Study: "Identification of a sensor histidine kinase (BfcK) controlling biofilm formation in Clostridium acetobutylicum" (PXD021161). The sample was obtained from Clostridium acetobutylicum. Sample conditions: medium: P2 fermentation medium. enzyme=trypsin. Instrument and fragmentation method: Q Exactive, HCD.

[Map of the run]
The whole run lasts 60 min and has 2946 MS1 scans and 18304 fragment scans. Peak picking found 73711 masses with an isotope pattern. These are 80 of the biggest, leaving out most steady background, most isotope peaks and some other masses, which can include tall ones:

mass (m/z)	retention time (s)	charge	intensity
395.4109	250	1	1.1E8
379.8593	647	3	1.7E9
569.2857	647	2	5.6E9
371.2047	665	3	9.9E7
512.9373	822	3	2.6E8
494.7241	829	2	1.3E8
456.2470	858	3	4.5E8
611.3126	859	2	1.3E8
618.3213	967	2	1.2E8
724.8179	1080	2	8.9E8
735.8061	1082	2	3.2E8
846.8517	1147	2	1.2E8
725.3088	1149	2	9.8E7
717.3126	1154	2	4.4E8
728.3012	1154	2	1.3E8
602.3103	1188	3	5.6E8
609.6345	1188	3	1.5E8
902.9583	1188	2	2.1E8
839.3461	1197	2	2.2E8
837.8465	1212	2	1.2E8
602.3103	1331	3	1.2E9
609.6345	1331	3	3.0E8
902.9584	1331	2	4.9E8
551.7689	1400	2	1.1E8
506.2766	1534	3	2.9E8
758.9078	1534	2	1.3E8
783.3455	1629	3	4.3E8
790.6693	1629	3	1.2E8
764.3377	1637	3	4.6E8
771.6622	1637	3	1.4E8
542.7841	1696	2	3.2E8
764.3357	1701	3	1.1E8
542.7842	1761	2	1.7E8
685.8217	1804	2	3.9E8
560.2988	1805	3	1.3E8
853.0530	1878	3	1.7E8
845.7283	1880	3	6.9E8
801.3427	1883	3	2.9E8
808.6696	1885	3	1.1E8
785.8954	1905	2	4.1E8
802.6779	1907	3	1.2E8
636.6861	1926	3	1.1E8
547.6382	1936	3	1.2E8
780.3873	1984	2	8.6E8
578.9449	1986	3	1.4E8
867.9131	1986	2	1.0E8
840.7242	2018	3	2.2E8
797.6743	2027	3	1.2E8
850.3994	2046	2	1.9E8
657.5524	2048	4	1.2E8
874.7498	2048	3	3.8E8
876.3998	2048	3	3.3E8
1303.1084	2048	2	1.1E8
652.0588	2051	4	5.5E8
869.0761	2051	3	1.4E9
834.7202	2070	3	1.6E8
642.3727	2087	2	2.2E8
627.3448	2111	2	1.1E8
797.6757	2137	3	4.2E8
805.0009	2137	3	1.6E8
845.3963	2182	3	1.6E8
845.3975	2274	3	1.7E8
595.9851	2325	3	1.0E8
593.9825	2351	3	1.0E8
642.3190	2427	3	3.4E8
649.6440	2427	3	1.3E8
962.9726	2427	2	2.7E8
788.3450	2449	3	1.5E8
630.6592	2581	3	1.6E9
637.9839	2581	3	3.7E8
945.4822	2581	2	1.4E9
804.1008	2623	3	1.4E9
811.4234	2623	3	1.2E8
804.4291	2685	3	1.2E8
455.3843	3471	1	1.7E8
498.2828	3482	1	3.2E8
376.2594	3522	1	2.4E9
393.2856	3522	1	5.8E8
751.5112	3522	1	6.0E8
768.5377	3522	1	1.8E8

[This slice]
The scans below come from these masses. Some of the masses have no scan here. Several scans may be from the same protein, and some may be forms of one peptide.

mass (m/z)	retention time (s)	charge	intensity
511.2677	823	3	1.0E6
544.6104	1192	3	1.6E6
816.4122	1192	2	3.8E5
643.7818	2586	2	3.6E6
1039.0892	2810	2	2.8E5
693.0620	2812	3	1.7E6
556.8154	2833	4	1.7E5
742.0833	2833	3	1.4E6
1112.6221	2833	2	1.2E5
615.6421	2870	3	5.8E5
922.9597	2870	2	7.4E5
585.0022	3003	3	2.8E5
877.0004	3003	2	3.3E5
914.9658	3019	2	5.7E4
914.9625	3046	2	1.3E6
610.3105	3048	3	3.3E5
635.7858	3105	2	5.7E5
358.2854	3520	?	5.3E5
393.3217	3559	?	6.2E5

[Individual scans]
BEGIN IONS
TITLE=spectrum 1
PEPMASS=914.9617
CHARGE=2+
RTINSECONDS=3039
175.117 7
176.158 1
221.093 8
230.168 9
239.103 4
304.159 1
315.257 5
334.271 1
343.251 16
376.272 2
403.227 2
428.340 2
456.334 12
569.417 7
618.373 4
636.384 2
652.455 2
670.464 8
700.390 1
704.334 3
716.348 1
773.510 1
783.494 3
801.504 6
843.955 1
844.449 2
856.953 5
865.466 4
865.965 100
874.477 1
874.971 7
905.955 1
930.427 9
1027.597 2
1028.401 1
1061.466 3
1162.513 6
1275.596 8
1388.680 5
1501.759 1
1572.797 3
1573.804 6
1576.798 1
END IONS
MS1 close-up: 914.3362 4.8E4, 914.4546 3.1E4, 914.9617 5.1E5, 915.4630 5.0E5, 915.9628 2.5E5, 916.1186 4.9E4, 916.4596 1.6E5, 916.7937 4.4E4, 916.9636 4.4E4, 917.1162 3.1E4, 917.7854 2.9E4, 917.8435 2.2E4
Fragment matches:
- 175.12: y1
- 304.16: y2
- 403.23: y3
- 1028.40: y8
- 343.25: b1
- 456.33: b2
- 569.42: b3
- 670.46: b4
- 801.50: b5
- 1027.60: b7
- 704.33: y6-H3PO4
- 930.43: y8-H3PO4
- 1061.47: y9-H3PO4
- 1162.51: y10-H3PO4
- 1275.60: y11-H3PO4
- 1388.68: y12-H3PO4
- 652.46: b4-H2O
- 783.49: b5-H2O
- 315.26: a1
- 428.34: a2
- 773.51: a5
- 865.97: p-H3PO4++
- 905.96: p-H2O++
- 230.17: whole tag
Call: (+229.16)-LILTMPET(+79.97)MSVER
Match probability: 50%
Close rivals: (+229.16)-LILTMPETMS(+79.97)VER (50%)
Too few site-determining ions to place the modification firmly.

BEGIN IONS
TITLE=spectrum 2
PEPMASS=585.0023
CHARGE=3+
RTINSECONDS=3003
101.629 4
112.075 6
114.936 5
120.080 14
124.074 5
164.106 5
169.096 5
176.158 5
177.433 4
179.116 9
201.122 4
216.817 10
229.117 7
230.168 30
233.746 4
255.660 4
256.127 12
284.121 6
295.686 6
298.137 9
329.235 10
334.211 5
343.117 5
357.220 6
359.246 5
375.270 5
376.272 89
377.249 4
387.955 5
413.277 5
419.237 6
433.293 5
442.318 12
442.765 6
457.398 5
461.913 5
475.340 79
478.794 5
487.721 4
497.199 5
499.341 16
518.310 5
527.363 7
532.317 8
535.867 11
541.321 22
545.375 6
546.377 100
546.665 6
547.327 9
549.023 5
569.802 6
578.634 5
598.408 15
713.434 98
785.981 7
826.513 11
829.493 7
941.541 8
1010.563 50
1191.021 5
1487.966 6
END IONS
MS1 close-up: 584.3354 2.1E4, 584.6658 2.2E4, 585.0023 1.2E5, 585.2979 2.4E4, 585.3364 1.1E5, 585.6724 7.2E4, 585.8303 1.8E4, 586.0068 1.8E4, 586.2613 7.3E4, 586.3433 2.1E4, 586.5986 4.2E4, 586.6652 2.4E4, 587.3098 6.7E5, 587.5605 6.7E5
Fragment matches:
- 376.27: y1
- 475.34: y2
- 546.38: y3
- 329.24: b1
- 442.32: b2
- 499.34: b3
- 598.41: b4
- 713.43: b5
- 826.51: b6
- 941.54: b7
- 359.25: y1-NH3
- 829.49: y6-H3PO4
- 1010.56: b8-H3PO4
- 201.12: int DL-CO
- 229.12: int DL
- 230.17: whole tag
Call: (+229.16)-VLGVDLDS(+79.97)VAVK(+229.16)
Match probability: 99%

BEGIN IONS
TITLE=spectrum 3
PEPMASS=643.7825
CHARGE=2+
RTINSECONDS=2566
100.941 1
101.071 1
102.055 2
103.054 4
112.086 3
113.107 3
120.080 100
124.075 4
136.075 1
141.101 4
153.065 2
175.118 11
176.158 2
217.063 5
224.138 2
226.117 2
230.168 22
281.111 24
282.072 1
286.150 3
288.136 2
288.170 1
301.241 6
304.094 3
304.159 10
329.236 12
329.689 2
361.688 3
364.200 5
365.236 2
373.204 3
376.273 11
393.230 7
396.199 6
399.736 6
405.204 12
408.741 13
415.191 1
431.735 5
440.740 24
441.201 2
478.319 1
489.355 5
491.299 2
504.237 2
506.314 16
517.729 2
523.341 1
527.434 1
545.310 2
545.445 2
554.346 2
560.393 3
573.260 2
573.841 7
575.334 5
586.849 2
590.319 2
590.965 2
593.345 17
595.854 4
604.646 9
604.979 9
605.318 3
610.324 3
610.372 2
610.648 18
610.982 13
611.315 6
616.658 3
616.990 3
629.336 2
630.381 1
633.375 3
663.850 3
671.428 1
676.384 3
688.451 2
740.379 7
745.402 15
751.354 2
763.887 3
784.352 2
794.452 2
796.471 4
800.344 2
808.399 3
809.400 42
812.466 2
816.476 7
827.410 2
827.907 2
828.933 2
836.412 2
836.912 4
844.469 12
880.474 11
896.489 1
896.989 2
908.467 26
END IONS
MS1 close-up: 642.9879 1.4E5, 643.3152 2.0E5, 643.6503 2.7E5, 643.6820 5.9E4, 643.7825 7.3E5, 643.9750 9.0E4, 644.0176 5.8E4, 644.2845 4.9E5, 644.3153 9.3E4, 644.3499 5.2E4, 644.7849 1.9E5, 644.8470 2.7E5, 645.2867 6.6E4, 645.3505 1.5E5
Fragment matches:
- 281.11: y2
- 393.23: b1
- 506.31: b2
- 593.35: b3
- 740.38: b4
- 575.33: b3-H2O
- 676.38: b4-CH4SO
- 809.40: b5-H3PO4
- 908.47: b6-H3PO4
- 365.24: a1
- 478.32: a2
- 120.08: Imm-F
- 136.08: Imm-Y
- 230.17: whole tag
Call: (+229.16)-YLSM(+15.99)S(+79.97)VFD
Match probability: 98%

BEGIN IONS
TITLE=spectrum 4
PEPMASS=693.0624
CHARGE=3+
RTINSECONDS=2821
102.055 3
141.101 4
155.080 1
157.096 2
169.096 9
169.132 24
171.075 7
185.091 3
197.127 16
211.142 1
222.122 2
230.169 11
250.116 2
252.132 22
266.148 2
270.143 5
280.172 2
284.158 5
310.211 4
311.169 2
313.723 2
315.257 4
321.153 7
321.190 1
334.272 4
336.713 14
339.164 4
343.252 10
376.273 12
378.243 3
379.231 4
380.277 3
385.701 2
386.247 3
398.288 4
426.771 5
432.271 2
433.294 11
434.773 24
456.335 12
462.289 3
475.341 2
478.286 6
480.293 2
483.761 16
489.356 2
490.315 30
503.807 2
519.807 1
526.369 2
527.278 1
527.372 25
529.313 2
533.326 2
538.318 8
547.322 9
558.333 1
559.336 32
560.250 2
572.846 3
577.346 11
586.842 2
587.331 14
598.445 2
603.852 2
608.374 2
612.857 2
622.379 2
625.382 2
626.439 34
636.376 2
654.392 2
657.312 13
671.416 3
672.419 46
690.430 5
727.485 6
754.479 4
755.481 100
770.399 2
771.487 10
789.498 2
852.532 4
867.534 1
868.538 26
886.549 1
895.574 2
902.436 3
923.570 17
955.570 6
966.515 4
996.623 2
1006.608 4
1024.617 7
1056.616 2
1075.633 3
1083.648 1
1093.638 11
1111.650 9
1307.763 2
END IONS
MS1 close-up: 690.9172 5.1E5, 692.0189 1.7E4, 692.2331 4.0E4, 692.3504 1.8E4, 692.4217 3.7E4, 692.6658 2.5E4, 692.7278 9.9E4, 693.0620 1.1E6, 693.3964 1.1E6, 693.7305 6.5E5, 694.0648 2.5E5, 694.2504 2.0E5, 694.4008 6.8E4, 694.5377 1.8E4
Fragment matches:
- 376.27: y1
- 433.29: y2
- 490.32: y3
- 657.31: y4
- 770.40: y5
- 385.70: y5++
- 966.52: y7
- 483.76: y7++
- 527.28: y8++
- 343.25: b1
- 456.34: b2
- 527.37: b3
- 626.44: b4
- 755.48: b5
- 852.53: b6
- 923.57: b7
- 1024.62: b8
- 1111.65: b9
- 1307.76: b11
- 559.34: y4-H3PO4
- 280.17: y4-H3PO4++
- 672.42: y5-H3PO4
- 336.71: y5-H3PO4++
- 771.49: y6-H3PO4
- 386.25: y6-H3PO4++
- 868.54: y7-H3PO4
- 434.77: y7-H3PO4++
- 955.57: y8-H3PO4
- 478.29: y8-H3PO4++
- 1056.62: y9-H3PO4
- 612.86: y11-H3PO4++
- 1006.61: b8-H2O
- 1093.64: b9-H2O
- 315.26: a1
- 598.45: a4
- 727.49: a5
- 895.57: a7
- 996.62: a8
- 1083.65: a9
- 141.10: int PA-CO
- 157.10: int SP-CO
- 169.10: int PA
- 169.13: int PV-CO
- 185.09: int SP
- 197.13: int PV
- 252.13: int PAT-H2O
- 266.15: int SPV-H2O
- 270.14: int PAT
- 284.16: int SPV
- 310.21: int PVL
- 102.06: Imm-E
- 230.17: whole tag
Call: (+229.16)-IIAVEPATSPVLS(+79.97)GGK(+229.16)
Match probability: 99%

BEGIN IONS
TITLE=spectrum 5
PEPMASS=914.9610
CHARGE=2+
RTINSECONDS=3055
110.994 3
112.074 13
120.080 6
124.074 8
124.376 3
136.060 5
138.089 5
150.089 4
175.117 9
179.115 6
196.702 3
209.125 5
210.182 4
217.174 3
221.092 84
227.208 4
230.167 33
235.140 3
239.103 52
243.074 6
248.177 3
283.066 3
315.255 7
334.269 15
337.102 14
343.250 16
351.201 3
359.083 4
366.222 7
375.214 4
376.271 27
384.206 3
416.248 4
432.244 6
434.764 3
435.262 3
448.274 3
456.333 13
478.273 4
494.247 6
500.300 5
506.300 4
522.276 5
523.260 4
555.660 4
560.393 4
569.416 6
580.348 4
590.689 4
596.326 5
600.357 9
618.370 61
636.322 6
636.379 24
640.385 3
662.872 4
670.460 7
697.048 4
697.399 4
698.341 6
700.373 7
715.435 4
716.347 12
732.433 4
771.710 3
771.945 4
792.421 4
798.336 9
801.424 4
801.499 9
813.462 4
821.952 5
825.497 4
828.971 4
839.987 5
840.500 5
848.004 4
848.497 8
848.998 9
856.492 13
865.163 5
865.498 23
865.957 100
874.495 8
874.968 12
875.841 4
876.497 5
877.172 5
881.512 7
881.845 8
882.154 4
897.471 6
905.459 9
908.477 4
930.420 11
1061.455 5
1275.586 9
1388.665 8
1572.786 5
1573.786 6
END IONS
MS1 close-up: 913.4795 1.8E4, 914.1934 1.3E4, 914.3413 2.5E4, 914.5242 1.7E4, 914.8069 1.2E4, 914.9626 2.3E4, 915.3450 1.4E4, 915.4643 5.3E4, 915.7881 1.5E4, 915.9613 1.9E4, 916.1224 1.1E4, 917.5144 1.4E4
Fragment matches:
- 175.12: y1
- 343.25: b1
- 456.33: b2
- 569.42: b3
- 670.46: b4
- 801.50: b5
- 930.42: y8-H3PO4
- 1061.46: y9-H3PO4
- 1275.59: y11-H3PO4
- 1388.67: y12-H3PO4
- 315.26: a1
- 865.96: p-H3PO4++
- 230.17: whole tag
Call: (+229.16)-LILTMPET(+79.97)MSVER
Match probability: 60%
Close rivals: (+229.16)-LILTMPETMS(+79.97)VER (35%)
Too few site-determining ions to place the modification firmly.

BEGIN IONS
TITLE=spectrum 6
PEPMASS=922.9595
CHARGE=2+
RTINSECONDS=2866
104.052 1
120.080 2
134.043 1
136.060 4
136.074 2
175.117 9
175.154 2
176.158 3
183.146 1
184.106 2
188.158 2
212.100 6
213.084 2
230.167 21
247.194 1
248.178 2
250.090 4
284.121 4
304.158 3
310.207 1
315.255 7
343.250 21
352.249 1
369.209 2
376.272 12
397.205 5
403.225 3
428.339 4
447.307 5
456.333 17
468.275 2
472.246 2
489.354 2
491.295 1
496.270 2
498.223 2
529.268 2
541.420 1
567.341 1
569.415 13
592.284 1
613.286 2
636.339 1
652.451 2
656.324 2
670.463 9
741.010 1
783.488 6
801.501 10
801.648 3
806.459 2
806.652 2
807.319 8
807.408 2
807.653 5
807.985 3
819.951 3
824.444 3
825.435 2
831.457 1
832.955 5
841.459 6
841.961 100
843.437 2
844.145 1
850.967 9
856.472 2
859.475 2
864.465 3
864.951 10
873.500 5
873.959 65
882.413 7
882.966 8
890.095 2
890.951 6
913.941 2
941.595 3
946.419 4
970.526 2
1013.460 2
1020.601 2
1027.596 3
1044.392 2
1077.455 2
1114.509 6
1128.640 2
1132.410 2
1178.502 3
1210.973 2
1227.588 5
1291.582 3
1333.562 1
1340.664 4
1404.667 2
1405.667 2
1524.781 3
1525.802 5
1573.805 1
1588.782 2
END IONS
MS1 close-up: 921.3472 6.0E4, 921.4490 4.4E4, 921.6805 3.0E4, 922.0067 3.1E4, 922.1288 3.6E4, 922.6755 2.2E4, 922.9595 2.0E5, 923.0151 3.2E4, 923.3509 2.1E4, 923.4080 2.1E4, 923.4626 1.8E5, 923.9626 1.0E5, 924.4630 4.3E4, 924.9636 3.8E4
Fragment matches:
- 175.12: y1
- 304.16: y2
- 403.23: y3
- 1044.39: y8
- 343.25: b1
- 456.33: b2
- 569.42: b3
- 670.46: b4
- 801.50: b5
- 1027.60: b7
- 1128.64: b8
- 472.25: y4-H3PO4
- 946.42: y8-H3PO4
- 1077.46: y9-H3PO4
- 1178.50: y10-H3PO4
- 1291.58: y11-H3PO4
- 1404.67: y12-H3PO4
- 652.45: b4-H2O
- 783.49: b5-H2O
- 315.26: a1
- 428.34: a2
- 541.42: a3
- 873.96: p-H3PO4++
- 890.95: p-CH4SO++
- 913.94: p-H2O++
- 104.05: Imm-M
- 230.17: whole tag
- 1405.67: y12-H3PO4 isotope
Call: (+229.16)-LILTMPETM(+15.99)S(+79.97)VER
Match probability: 98%

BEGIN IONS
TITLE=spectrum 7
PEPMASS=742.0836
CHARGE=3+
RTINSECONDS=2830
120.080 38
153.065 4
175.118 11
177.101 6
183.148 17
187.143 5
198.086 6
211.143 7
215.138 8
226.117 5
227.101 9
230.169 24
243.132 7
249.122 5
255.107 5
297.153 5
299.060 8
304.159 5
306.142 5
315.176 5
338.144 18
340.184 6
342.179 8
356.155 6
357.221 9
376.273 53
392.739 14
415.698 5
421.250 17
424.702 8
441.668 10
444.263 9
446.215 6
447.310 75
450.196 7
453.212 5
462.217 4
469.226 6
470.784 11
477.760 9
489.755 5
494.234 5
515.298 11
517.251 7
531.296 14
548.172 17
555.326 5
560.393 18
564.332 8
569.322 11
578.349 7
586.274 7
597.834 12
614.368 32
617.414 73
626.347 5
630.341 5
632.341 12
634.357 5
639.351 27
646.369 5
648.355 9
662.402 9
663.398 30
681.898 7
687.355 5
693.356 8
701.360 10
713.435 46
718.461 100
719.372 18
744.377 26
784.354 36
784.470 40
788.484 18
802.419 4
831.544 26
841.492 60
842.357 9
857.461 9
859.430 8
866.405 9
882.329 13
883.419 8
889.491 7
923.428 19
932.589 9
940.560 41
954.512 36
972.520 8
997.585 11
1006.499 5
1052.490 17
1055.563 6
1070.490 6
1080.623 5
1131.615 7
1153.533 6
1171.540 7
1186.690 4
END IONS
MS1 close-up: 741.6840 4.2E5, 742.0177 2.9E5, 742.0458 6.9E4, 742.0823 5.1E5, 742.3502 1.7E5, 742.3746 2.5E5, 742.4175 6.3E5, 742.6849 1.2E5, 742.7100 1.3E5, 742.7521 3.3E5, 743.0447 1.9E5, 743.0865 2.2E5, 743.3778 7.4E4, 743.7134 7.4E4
Fragment matches:
- 376.27: y1
- 447.31: y2
- 560.39: y3
- 617.41: y4
- 718.46: y5
- 831.54: y6
- 932.59: y7
- 444.26: b2
- 515.30: b3
- 614.37: b4
- 713.44: b5
- 784.47: b6
- 841.49: b7
- 940.56: b8
- 997.59: b9
- 1186.69: y11-H3PO4
- 1080.62: b10-H3PO4
- 187.14: int TI-CO
- 215.14: int TI
- 230.17: whole tag
Call: (+229.16)-VDAVVAGVGT(+79.97)GGTITGIAK(+229.16)
Match probability: 98%

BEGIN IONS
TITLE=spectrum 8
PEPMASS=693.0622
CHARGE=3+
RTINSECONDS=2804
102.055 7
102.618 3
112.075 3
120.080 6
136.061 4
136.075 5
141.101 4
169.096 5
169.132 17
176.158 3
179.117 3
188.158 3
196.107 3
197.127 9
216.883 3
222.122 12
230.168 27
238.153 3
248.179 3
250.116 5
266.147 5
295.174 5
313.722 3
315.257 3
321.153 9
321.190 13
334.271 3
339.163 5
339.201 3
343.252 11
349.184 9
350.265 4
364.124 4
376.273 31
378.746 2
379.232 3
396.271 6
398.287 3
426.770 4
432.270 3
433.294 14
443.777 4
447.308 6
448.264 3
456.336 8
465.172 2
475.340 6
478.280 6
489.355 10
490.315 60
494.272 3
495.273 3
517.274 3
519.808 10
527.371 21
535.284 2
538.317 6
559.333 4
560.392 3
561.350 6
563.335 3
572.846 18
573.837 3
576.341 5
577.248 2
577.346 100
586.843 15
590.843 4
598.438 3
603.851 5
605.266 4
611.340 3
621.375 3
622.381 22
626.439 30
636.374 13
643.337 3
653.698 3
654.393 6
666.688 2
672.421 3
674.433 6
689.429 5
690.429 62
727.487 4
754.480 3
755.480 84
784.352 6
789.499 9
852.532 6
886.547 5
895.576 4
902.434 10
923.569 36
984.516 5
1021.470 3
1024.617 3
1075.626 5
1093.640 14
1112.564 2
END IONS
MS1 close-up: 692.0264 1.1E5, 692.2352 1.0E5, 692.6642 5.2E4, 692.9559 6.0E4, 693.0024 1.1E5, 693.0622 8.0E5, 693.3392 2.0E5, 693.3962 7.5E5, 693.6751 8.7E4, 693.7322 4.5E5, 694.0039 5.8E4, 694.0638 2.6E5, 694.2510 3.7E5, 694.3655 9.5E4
Same precursor as scan 4 and at about the same time. A modification may sit on another residue here, which would move the fragments between the two sites. Shared peaks include scan 4's b4, b5, b6, b7, b8, y1, y2 and y3.
Fragment matches:
- 376.27: y1
- 433.29: y2
- 490.32: y3
- 577.35: y4
- 690.43: y5
- 789.50: y6
- 886.55: y7
- 443.78: y7++
- 343.25: b1
- 456.34: b2
- 527.37: b3
- 626.44: b4
- 755.48: b5
- 852.53: b6
- 923.57: b7
- 1024.62: b8
- 559.33: y4-H2O
- 672.42: y5-H2O
- 1093.64: b9-H3PO4
- 315.26: a1
- 727.49: a5
- 895.58: a7
- 141.10: int PA-CO
- 169.10: int PA
- 169.13: int PV-CO
- 197.13: int PV
- 364.12: int S(+79.97)PV
- 465.17: int TS(+79.97)PV
- 102.06: Imm-E
- 230.17: whole tag
Call: (+229.16)-IIAVEPATS(+79.97)PVLSGGK(+229.16)
Match probability: 98%

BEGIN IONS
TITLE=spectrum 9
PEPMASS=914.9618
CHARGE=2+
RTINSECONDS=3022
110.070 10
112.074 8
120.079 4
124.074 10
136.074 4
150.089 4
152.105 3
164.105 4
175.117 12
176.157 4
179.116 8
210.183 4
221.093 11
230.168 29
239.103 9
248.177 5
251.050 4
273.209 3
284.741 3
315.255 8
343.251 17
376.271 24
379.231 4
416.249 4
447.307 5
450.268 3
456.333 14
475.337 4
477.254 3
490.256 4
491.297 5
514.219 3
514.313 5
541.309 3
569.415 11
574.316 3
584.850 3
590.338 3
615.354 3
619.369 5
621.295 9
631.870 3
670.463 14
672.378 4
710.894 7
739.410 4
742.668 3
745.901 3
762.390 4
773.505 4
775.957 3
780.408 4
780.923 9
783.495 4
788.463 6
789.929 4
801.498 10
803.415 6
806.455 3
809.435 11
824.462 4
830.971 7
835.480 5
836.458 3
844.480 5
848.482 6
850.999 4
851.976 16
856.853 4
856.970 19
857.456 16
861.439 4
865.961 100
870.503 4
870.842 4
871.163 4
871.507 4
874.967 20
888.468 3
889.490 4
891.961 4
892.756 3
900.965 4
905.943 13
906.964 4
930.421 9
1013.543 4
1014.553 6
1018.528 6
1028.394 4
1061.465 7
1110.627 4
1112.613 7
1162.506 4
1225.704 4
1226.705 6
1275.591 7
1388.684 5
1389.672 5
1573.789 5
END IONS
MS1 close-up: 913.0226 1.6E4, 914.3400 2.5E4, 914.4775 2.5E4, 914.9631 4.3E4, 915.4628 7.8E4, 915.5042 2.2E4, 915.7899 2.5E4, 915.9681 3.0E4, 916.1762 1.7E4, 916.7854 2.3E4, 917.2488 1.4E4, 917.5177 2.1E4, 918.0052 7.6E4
Against scan 6, the neutral mass is about 16.00 Da lighter. The peaks in common include that scan's b1, b2, b3, b4, b5 and y1. Moved by the same mass: scan 6's y8 to 1028.39.
Fragment matches:
- 175.12: y1
- 490.26: y4
- 621.30: y5
- 1028.39: y8
- 343.25: b1
- 456.33: b2
- 569.42: b3
- 670.46: b4
- 801.50: b5
- 930.42: y8-H3PO4
- 1061.47: y9-H3PO4
- 1162.51: y10-H3PO4
- 1275.59: y11-H3PO4
- 1388.68: y12-H3PO4
- 783.50: b5-H2O
- 1110.63: b8-H3PO4
- 315.26: a1
- 773.51: a5
- 865.96: p-H3PO4++
- 905.94: p-H2O++
- 230.17: whole tag
Call: (+229.16)-LILTMPET(+79.97)MSVER
Match probability: 99%

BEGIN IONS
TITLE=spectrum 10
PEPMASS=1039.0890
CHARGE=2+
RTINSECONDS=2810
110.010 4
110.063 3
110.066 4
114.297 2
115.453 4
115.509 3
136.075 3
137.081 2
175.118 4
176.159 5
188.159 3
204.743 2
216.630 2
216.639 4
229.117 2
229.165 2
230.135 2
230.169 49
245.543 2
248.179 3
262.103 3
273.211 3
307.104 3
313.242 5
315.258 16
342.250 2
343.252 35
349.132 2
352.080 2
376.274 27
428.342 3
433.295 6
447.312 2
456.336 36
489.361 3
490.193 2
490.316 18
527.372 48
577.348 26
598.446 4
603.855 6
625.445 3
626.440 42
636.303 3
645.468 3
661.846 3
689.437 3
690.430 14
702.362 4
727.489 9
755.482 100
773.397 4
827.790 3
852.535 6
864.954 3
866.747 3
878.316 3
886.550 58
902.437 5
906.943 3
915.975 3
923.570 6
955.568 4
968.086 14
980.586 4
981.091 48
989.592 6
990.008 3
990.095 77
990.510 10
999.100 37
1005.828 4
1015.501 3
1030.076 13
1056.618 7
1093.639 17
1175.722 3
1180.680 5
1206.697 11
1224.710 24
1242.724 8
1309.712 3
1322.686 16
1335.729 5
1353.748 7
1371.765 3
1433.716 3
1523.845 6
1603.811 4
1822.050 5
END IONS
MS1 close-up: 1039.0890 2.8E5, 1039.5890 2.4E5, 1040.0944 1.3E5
Same neutral mass as scan 8, at another charge and at about the same time. The peaks in common include that scan's b6, b7, y1, y2, y3, y4, y5 and y7.
Fragment matches:
- 376.27: y1
- 433.30: y2
- 490.32: y3
- 577.35: y4
- 690.43: y5
- 886.55: y7
- 1322.69: y11
- 661.85: y11++
- 343.25: b1
- 456.34: b2
- 527.37: b3
- 626.44: b4
- 755.48: b5
- 852.54: b6
- 923.57: b7
- 955.57: y8-H3PO4
- 1056.62: y9-H3PO4
- 1224.71: y11-H3PO4
- 1353.75: y12-H3PO4
- 1433.72: y12-H2O
- 1523.85: y14-H3PO4
- 1603.81: y14-H2O
- 1093.64: b9-H3PO4
- 315.26: a1
- 428.34: a2
- 598.45: a4
- 727.49: a5
- 990.10: p-H3PO4++
- 1030.08: p-H2O++
- 229.12: int VE
- 230.17: whole tag
Call: (+229.16)-IIAVEPATS(+79.97)PVLSGGK(+229.16)
Match probability: 85%
Close rivals: (+229.16)-IIAVEPAT(+79.97)SPVLSGGK(+229.16) (15%)
Too few site-determining ions to place the modification firmly.

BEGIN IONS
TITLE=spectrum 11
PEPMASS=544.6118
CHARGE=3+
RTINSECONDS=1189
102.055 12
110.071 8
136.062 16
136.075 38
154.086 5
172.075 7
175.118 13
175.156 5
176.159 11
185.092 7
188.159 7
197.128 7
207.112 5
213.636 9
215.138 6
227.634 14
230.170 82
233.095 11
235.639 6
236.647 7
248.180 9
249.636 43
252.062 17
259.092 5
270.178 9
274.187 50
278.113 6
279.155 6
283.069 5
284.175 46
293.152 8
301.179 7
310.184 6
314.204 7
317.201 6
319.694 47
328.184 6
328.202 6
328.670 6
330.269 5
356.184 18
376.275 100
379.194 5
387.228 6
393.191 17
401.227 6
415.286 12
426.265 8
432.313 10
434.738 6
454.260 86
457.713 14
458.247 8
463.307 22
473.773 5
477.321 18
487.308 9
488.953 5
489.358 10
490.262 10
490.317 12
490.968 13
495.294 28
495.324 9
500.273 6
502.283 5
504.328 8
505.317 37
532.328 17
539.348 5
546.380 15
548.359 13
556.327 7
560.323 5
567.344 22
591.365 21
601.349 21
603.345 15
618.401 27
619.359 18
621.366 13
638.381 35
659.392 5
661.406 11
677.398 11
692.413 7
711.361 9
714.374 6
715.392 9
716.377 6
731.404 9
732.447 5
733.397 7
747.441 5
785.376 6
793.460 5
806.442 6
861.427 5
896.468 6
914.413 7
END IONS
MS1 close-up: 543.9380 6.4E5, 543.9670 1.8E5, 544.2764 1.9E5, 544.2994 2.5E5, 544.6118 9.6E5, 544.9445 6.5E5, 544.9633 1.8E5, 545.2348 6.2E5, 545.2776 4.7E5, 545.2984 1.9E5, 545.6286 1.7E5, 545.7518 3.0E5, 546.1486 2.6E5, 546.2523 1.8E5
Fragment matches:
- 376.28: y1
- 463.31: y2
- 317.20: b1
- 454.26: b2
- 227.63: b2++
- 567.34: b3
- 284.18: b3++
- 638.38: b4
- 319.69: b4++
- 401.23: b5++
- 458.25: b6++
- 532.33: y3-H3PO4
- 619.36: y4-H3PO4
- 310.18: y4-H3PO4++
- 733.40: y5-H3PO4
- 896.47: y6-H3PO4
- 426.27: a2
- 539.35: a3
- 110.07: Imm-H
- 136.08: Imm-Y
- 230.17: whole tag
Call: (+229.16)-SHLAYNSS(+79.97)SK(+229.16)
Match probability: 90%
Close rivals: (+229.16)-SHLAYNS(+79.97)SSK(+229.16) (10%)
Too few site-determining ions to place the modification firmly.

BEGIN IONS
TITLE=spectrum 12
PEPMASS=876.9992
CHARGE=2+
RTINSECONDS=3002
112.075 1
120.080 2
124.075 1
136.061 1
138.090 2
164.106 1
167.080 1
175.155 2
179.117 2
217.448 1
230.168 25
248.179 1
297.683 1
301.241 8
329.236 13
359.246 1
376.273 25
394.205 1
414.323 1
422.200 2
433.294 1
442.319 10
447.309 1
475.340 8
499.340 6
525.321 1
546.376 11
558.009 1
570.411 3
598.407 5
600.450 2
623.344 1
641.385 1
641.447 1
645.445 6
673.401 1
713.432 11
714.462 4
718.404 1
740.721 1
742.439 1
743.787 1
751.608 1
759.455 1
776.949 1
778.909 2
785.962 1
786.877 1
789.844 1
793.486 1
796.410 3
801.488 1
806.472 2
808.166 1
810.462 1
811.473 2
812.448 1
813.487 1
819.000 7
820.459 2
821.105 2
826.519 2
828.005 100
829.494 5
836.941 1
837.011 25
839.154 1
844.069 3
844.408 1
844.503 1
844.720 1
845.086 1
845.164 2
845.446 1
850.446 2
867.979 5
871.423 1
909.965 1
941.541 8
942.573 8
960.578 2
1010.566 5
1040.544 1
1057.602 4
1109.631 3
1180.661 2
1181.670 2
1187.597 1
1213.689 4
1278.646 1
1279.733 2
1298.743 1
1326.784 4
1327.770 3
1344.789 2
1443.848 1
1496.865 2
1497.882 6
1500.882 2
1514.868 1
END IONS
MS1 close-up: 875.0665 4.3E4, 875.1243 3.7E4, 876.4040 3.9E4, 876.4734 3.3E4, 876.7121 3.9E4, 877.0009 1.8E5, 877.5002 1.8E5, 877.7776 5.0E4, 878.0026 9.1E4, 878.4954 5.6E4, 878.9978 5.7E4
The same neutral mass as scan 2, at another charge and at about the same time. Shared peaks include scan 2's b3, b4, b5, b6, b7, y1, y2 and y3.
Fragment matches:
- 376.27: y1
- 475.34: y2
- 546.38: y3
- 645.45: y4
- 812.45: y5
- 1040.54: y7
- 329.24: b1
- 442.32: b2
- 499.34: b3
- 598.41: b4
- 713.43: b5
- 826.52: b6
- 941.54: b7
- 1278.65: b10
- 359.25: y1-NH3
- 714.46: y5-H3PO4
- 829.49: y6-H3PO4
- 942.57: y7-H3PO4
- 1057.60: y8-H3PO4
- 1213.69: y10-H3PO4
- 1326.78: y11-H3PO4
- 1010.57: b8-H3PO4
- 1109.63: b9-H3PO4
- 1180.66: b10-H3PO4
- 1279.73: b11-H3PO4
- 301.24: a1
- 414.32: a2
- 570.41: a4
- 828.01: p-H3PO4++
- 867.98: p-H2O++
- 230.17: whole tag
- 1181.67: b10-H3PO4 isotope
Call: (+229.16)-VLGVDLDS(+79.97)VAVK(+229.16)
Match probability: 99%

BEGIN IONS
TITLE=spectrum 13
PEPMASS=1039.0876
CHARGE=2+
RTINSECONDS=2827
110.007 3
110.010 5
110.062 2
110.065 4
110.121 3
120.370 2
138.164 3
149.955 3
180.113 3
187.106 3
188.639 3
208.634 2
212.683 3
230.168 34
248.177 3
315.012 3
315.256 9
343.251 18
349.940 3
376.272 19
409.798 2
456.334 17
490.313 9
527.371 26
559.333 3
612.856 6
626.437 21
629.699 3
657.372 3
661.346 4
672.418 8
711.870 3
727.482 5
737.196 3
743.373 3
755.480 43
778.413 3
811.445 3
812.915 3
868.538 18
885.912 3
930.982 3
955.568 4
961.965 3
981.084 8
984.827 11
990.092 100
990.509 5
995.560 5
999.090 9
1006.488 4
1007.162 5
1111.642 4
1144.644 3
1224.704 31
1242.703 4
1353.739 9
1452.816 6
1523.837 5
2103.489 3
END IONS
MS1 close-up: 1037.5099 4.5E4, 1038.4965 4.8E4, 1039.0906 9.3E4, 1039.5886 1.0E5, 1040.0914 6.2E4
Same precursor as scan 10 and at about the same time. A modification may sit on another residue here, which would move the fragments between the two sites. The peaks in common include scan 10's b1, b2, b3, b4, b5, y1 and y3.
Fragment matches:
- 376.27: y1
- 490.31: y3
- 343.25: b1
- 456.33: b2
- 527.37: b3
- 626.44: b4
- 755.48: b5
- 1111.64: b9
- 559.33: y4-H3PO4
- 672.42: y5-H3PO4
- 868.54: y7-H3PO4
- 955.57: y8-H3PO4
- 1224.70: y11-H3PO4
- 612.86: y11-H3PO4++
- 1353.74: y12-H3PO4
- 1452.82: y13-H3PO4
- 1523.84: y14-H3PO4
- 315.26: a1
- 727.48: a5
- 990.09: p-H3PO4++
- 230.17: whole tag
Call: (+229.16)-IIAVEPATSPVLS(+79.97)GGK(+229.16)
Match probability: 99%

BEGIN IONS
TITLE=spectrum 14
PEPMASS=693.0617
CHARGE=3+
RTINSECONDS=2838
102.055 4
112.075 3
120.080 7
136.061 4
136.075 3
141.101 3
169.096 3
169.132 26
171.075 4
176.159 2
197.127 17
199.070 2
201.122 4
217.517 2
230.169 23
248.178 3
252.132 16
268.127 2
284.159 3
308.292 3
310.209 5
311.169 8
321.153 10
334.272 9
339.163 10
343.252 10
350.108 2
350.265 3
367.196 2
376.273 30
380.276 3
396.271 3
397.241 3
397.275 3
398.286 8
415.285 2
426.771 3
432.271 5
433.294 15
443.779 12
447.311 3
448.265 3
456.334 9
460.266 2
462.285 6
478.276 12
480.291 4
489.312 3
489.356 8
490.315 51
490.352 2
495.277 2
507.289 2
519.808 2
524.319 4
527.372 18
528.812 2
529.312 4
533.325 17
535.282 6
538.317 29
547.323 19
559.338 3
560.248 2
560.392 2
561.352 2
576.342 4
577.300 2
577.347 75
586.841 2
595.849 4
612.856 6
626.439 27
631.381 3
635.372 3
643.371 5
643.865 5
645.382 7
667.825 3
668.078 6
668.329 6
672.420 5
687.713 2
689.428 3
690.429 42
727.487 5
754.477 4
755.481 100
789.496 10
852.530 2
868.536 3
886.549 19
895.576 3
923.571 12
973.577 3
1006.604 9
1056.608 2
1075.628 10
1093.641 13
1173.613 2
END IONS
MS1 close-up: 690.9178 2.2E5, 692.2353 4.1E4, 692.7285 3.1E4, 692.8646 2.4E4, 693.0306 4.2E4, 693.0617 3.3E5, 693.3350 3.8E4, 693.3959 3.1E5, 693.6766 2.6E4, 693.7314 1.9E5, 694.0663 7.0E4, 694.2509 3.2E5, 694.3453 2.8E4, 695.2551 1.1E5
The same neutral mass as scan 10, at another charge and at about the same time. A modification may sit on another residue here, which would move the fragments between the two sites. The peaks in common include scan 10's b6, b7, y1, y2, y3, y4, y5 and y7.
Fragment matches:
- 376.27: y1
- 433.29: y2
- 490.32: y3
- 577.35: y4
- 690.43: y5
- 789.50: y6
- 886.55: y7
- 443.78: y7++
- 973.58: y8
- 343.25: b1
- 456.33: b2
- 527.37: b3
- 626.44: b4
- 755.48: b5
- 852.53: b6
- 923.57: b7
- 415.29: y2-H2O
- 559.34: y4-H2O
- 672.42: y5-H2O
- 868.54: y7-H2O
- 1056.61: y9-H3PO4
- 528.81: y9-H3PO4++
- 612.86: y11-H3PO4++
- 1006.60: b8-H3PO4
- 1093.64: b9-H3PO4
- 1173.61: b9-H2O
- 727.49: a5
- 895.58: a7
- 141.10: int PA-CO
- 169.10: int PA
- 169.13: int PV-CO
- 197.13: int PV
- 201.12: int LS
- 284.16: int SPV
- 310.21: int PVL
- 350.11: int PAT(+79.97)
- 397.24: int SPVL
- 102.06: Imm-E
- 230.17: whole tag
Call: (+229.16)-IIAVEPAT(+79.97)SPVLSGGK(+229.16)
Match probability: 65%
Close rivals: (+229.16)-IIAVEPATS(+79.97)PVLSGGK(+229.16) (35%)
Too few site-determining ions to place the modification firmly.

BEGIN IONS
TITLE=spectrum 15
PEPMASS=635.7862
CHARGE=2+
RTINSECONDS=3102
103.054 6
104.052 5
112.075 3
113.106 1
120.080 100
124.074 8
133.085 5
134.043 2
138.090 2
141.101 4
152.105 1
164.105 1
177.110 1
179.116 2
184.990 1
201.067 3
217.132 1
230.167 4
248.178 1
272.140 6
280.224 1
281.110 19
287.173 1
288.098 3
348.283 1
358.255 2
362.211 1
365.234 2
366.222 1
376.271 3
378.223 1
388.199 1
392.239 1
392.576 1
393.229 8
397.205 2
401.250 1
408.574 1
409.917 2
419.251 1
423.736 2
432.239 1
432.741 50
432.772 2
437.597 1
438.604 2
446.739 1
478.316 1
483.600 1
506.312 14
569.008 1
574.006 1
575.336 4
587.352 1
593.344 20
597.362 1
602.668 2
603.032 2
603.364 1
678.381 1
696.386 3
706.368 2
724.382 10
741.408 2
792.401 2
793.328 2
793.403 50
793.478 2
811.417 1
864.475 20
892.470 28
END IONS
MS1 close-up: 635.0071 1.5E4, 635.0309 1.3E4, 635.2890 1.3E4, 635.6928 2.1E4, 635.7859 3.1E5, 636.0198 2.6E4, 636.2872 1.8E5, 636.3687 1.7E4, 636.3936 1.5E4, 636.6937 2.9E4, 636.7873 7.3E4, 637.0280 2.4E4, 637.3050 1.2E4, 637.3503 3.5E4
Relative to scan 3, this peptide measures about 15.99 Da lighter. The peaks in common include scan 3's b1, b2, b3 and y2. Shifted by that mass: scan 3's b4 to 724.38.
Fragment matches:
- 134.04: y1
- 281.11: y2
- 393.23: b1
- 506.31: b2
- 593.34: b3
- 724.38: b4
- 575.34: b3-H2O
- 706.37: b4-H2O
- 793.40: b5-H3PO4
- 892.47: b6-H3PO4
- 365.23: a1
- 478.32: a2
- 696.39: a4
- 104.05: Imm-M
- 120.08: Imm-F
- 230.17: whole tag
Call: (+229.16)-YLSMS(+79.97)VFD
Match probability: 99%

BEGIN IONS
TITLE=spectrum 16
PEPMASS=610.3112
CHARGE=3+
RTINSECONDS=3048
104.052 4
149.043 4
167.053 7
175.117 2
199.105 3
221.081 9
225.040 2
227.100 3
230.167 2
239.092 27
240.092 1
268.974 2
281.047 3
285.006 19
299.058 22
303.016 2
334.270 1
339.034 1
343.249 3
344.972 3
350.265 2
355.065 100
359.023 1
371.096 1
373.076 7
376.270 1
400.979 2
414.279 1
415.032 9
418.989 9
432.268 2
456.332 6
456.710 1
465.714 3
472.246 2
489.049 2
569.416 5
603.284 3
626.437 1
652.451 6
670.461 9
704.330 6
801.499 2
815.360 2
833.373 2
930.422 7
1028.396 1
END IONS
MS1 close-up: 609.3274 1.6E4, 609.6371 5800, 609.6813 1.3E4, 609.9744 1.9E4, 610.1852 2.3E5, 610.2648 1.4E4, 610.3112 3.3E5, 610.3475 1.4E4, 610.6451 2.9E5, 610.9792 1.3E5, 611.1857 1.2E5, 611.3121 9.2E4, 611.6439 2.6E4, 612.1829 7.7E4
Same neutral mass as scan 9, in a different charge state and at about the same time. A modification may sit on another residue here, which would move the fragments between the two sites. The peaks in common include that scan's b1, b2, b3, b4, b5, y1 and y8.
Fragment matches:
- 175.12: y1
- 1028.40: y8
- 343.25: b1
- 456.33: b2
- 569.42: b3
- 670.46: b4
- 801.50: b5
- 472.25: y4-H3PO4
- 603.28: y5-H3PO4
- 704.33: y6-H3PO4
- 833.37: y7-H3PO4
- 930.42: y8-H3PO4
- 465.71: y8-H3PO4++
- 652.45: b4-H2O
- 104.05: Imm-M
- 230.17: whole tag
Call: (+229.16)-LILTMPETMS(+79.97)VER
Match probability: 95%

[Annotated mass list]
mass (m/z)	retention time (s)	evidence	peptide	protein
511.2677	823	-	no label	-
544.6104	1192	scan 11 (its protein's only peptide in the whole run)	(+229.16)-SHLAYNSS(+79.97)SK(+229.16) (site uncertain)	2'-5' RNA ligase family protein, diverged (Q97DD7) (rests on one peptide)
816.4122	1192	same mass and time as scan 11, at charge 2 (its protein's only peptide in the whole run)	(+229.16)-SHLAYNSS(+79.97)SK(+229.16) (site uncertain)	2'-5' RNA ligase family protein, diverged (Q97DD7) (rests on one peptide)
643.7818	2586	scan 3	(+229.16)-YLSM(+15.99)S(+79.97)VFD	cysK
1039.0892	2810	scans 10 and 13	(+229.16)-IIAVEPATSPVLS(+79.97)GGK(+229.16)	cysK
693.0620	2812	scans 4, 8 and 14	(+229.16)-IIAVEPATSPVLS(+79.97)GGK(+229.16)	cysK
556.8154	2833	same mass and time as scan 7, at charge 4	(+229.16)-VDAVVAGVGT(+79.97)GGTITGIAK(+229.16)	cysK
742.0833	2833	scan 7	(+229.16)-VDAVVAGVGT(+79.97)GGTITGIAK(+229.16)	cysK
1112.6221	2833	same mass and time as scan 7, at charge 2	(+229.16)-VDAVVAGVGT(+79.97)GGTITGIAK(+229.16)	cysK
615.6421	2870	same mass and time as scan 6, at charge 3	(+229.16)-LILTMPETM(+15.99)S(+79.97)VER	cysK
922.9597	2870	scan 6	(+229.16)-LILTMPETM(+15.99)S(+79.97)VER	cysK
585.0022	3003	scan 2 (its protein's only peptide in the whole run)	(+229.16)-VLGVDLDS(+79.97)VAVK(+229.16)	prmA (rests on one peptide)
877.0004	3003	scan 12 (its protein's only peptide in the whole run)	(+229.16)-VLGVDLDS(+79.97)VAVK(+229.16)	prmA (rests on one peptide)
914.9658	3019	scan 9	(+229.16)-LILTMPET(+79.97)MSVER	cysK
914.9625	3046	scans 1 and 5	(+229.16)-LILTMPET(+79.97)MSVER (site uncertain)	cysK
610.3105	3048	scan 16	(+229.16)-LILTMPETMS(+79.97)VER	cysK
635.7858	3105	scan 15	(+229.16)-YLSMS(+79.97)VFD	cysK
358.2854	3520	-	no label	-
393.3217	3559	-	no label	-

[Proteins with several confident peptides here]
- Scans 1, 3, 4, 5, 6, 7, 8, 9, 10, 13, 14, 15 and 16: 4 peptides of Cysteine synthase (cysK, Q97GY0). These scans cover residues 93-105, 173-191, 202-217 and 302-309 of its 309 residues.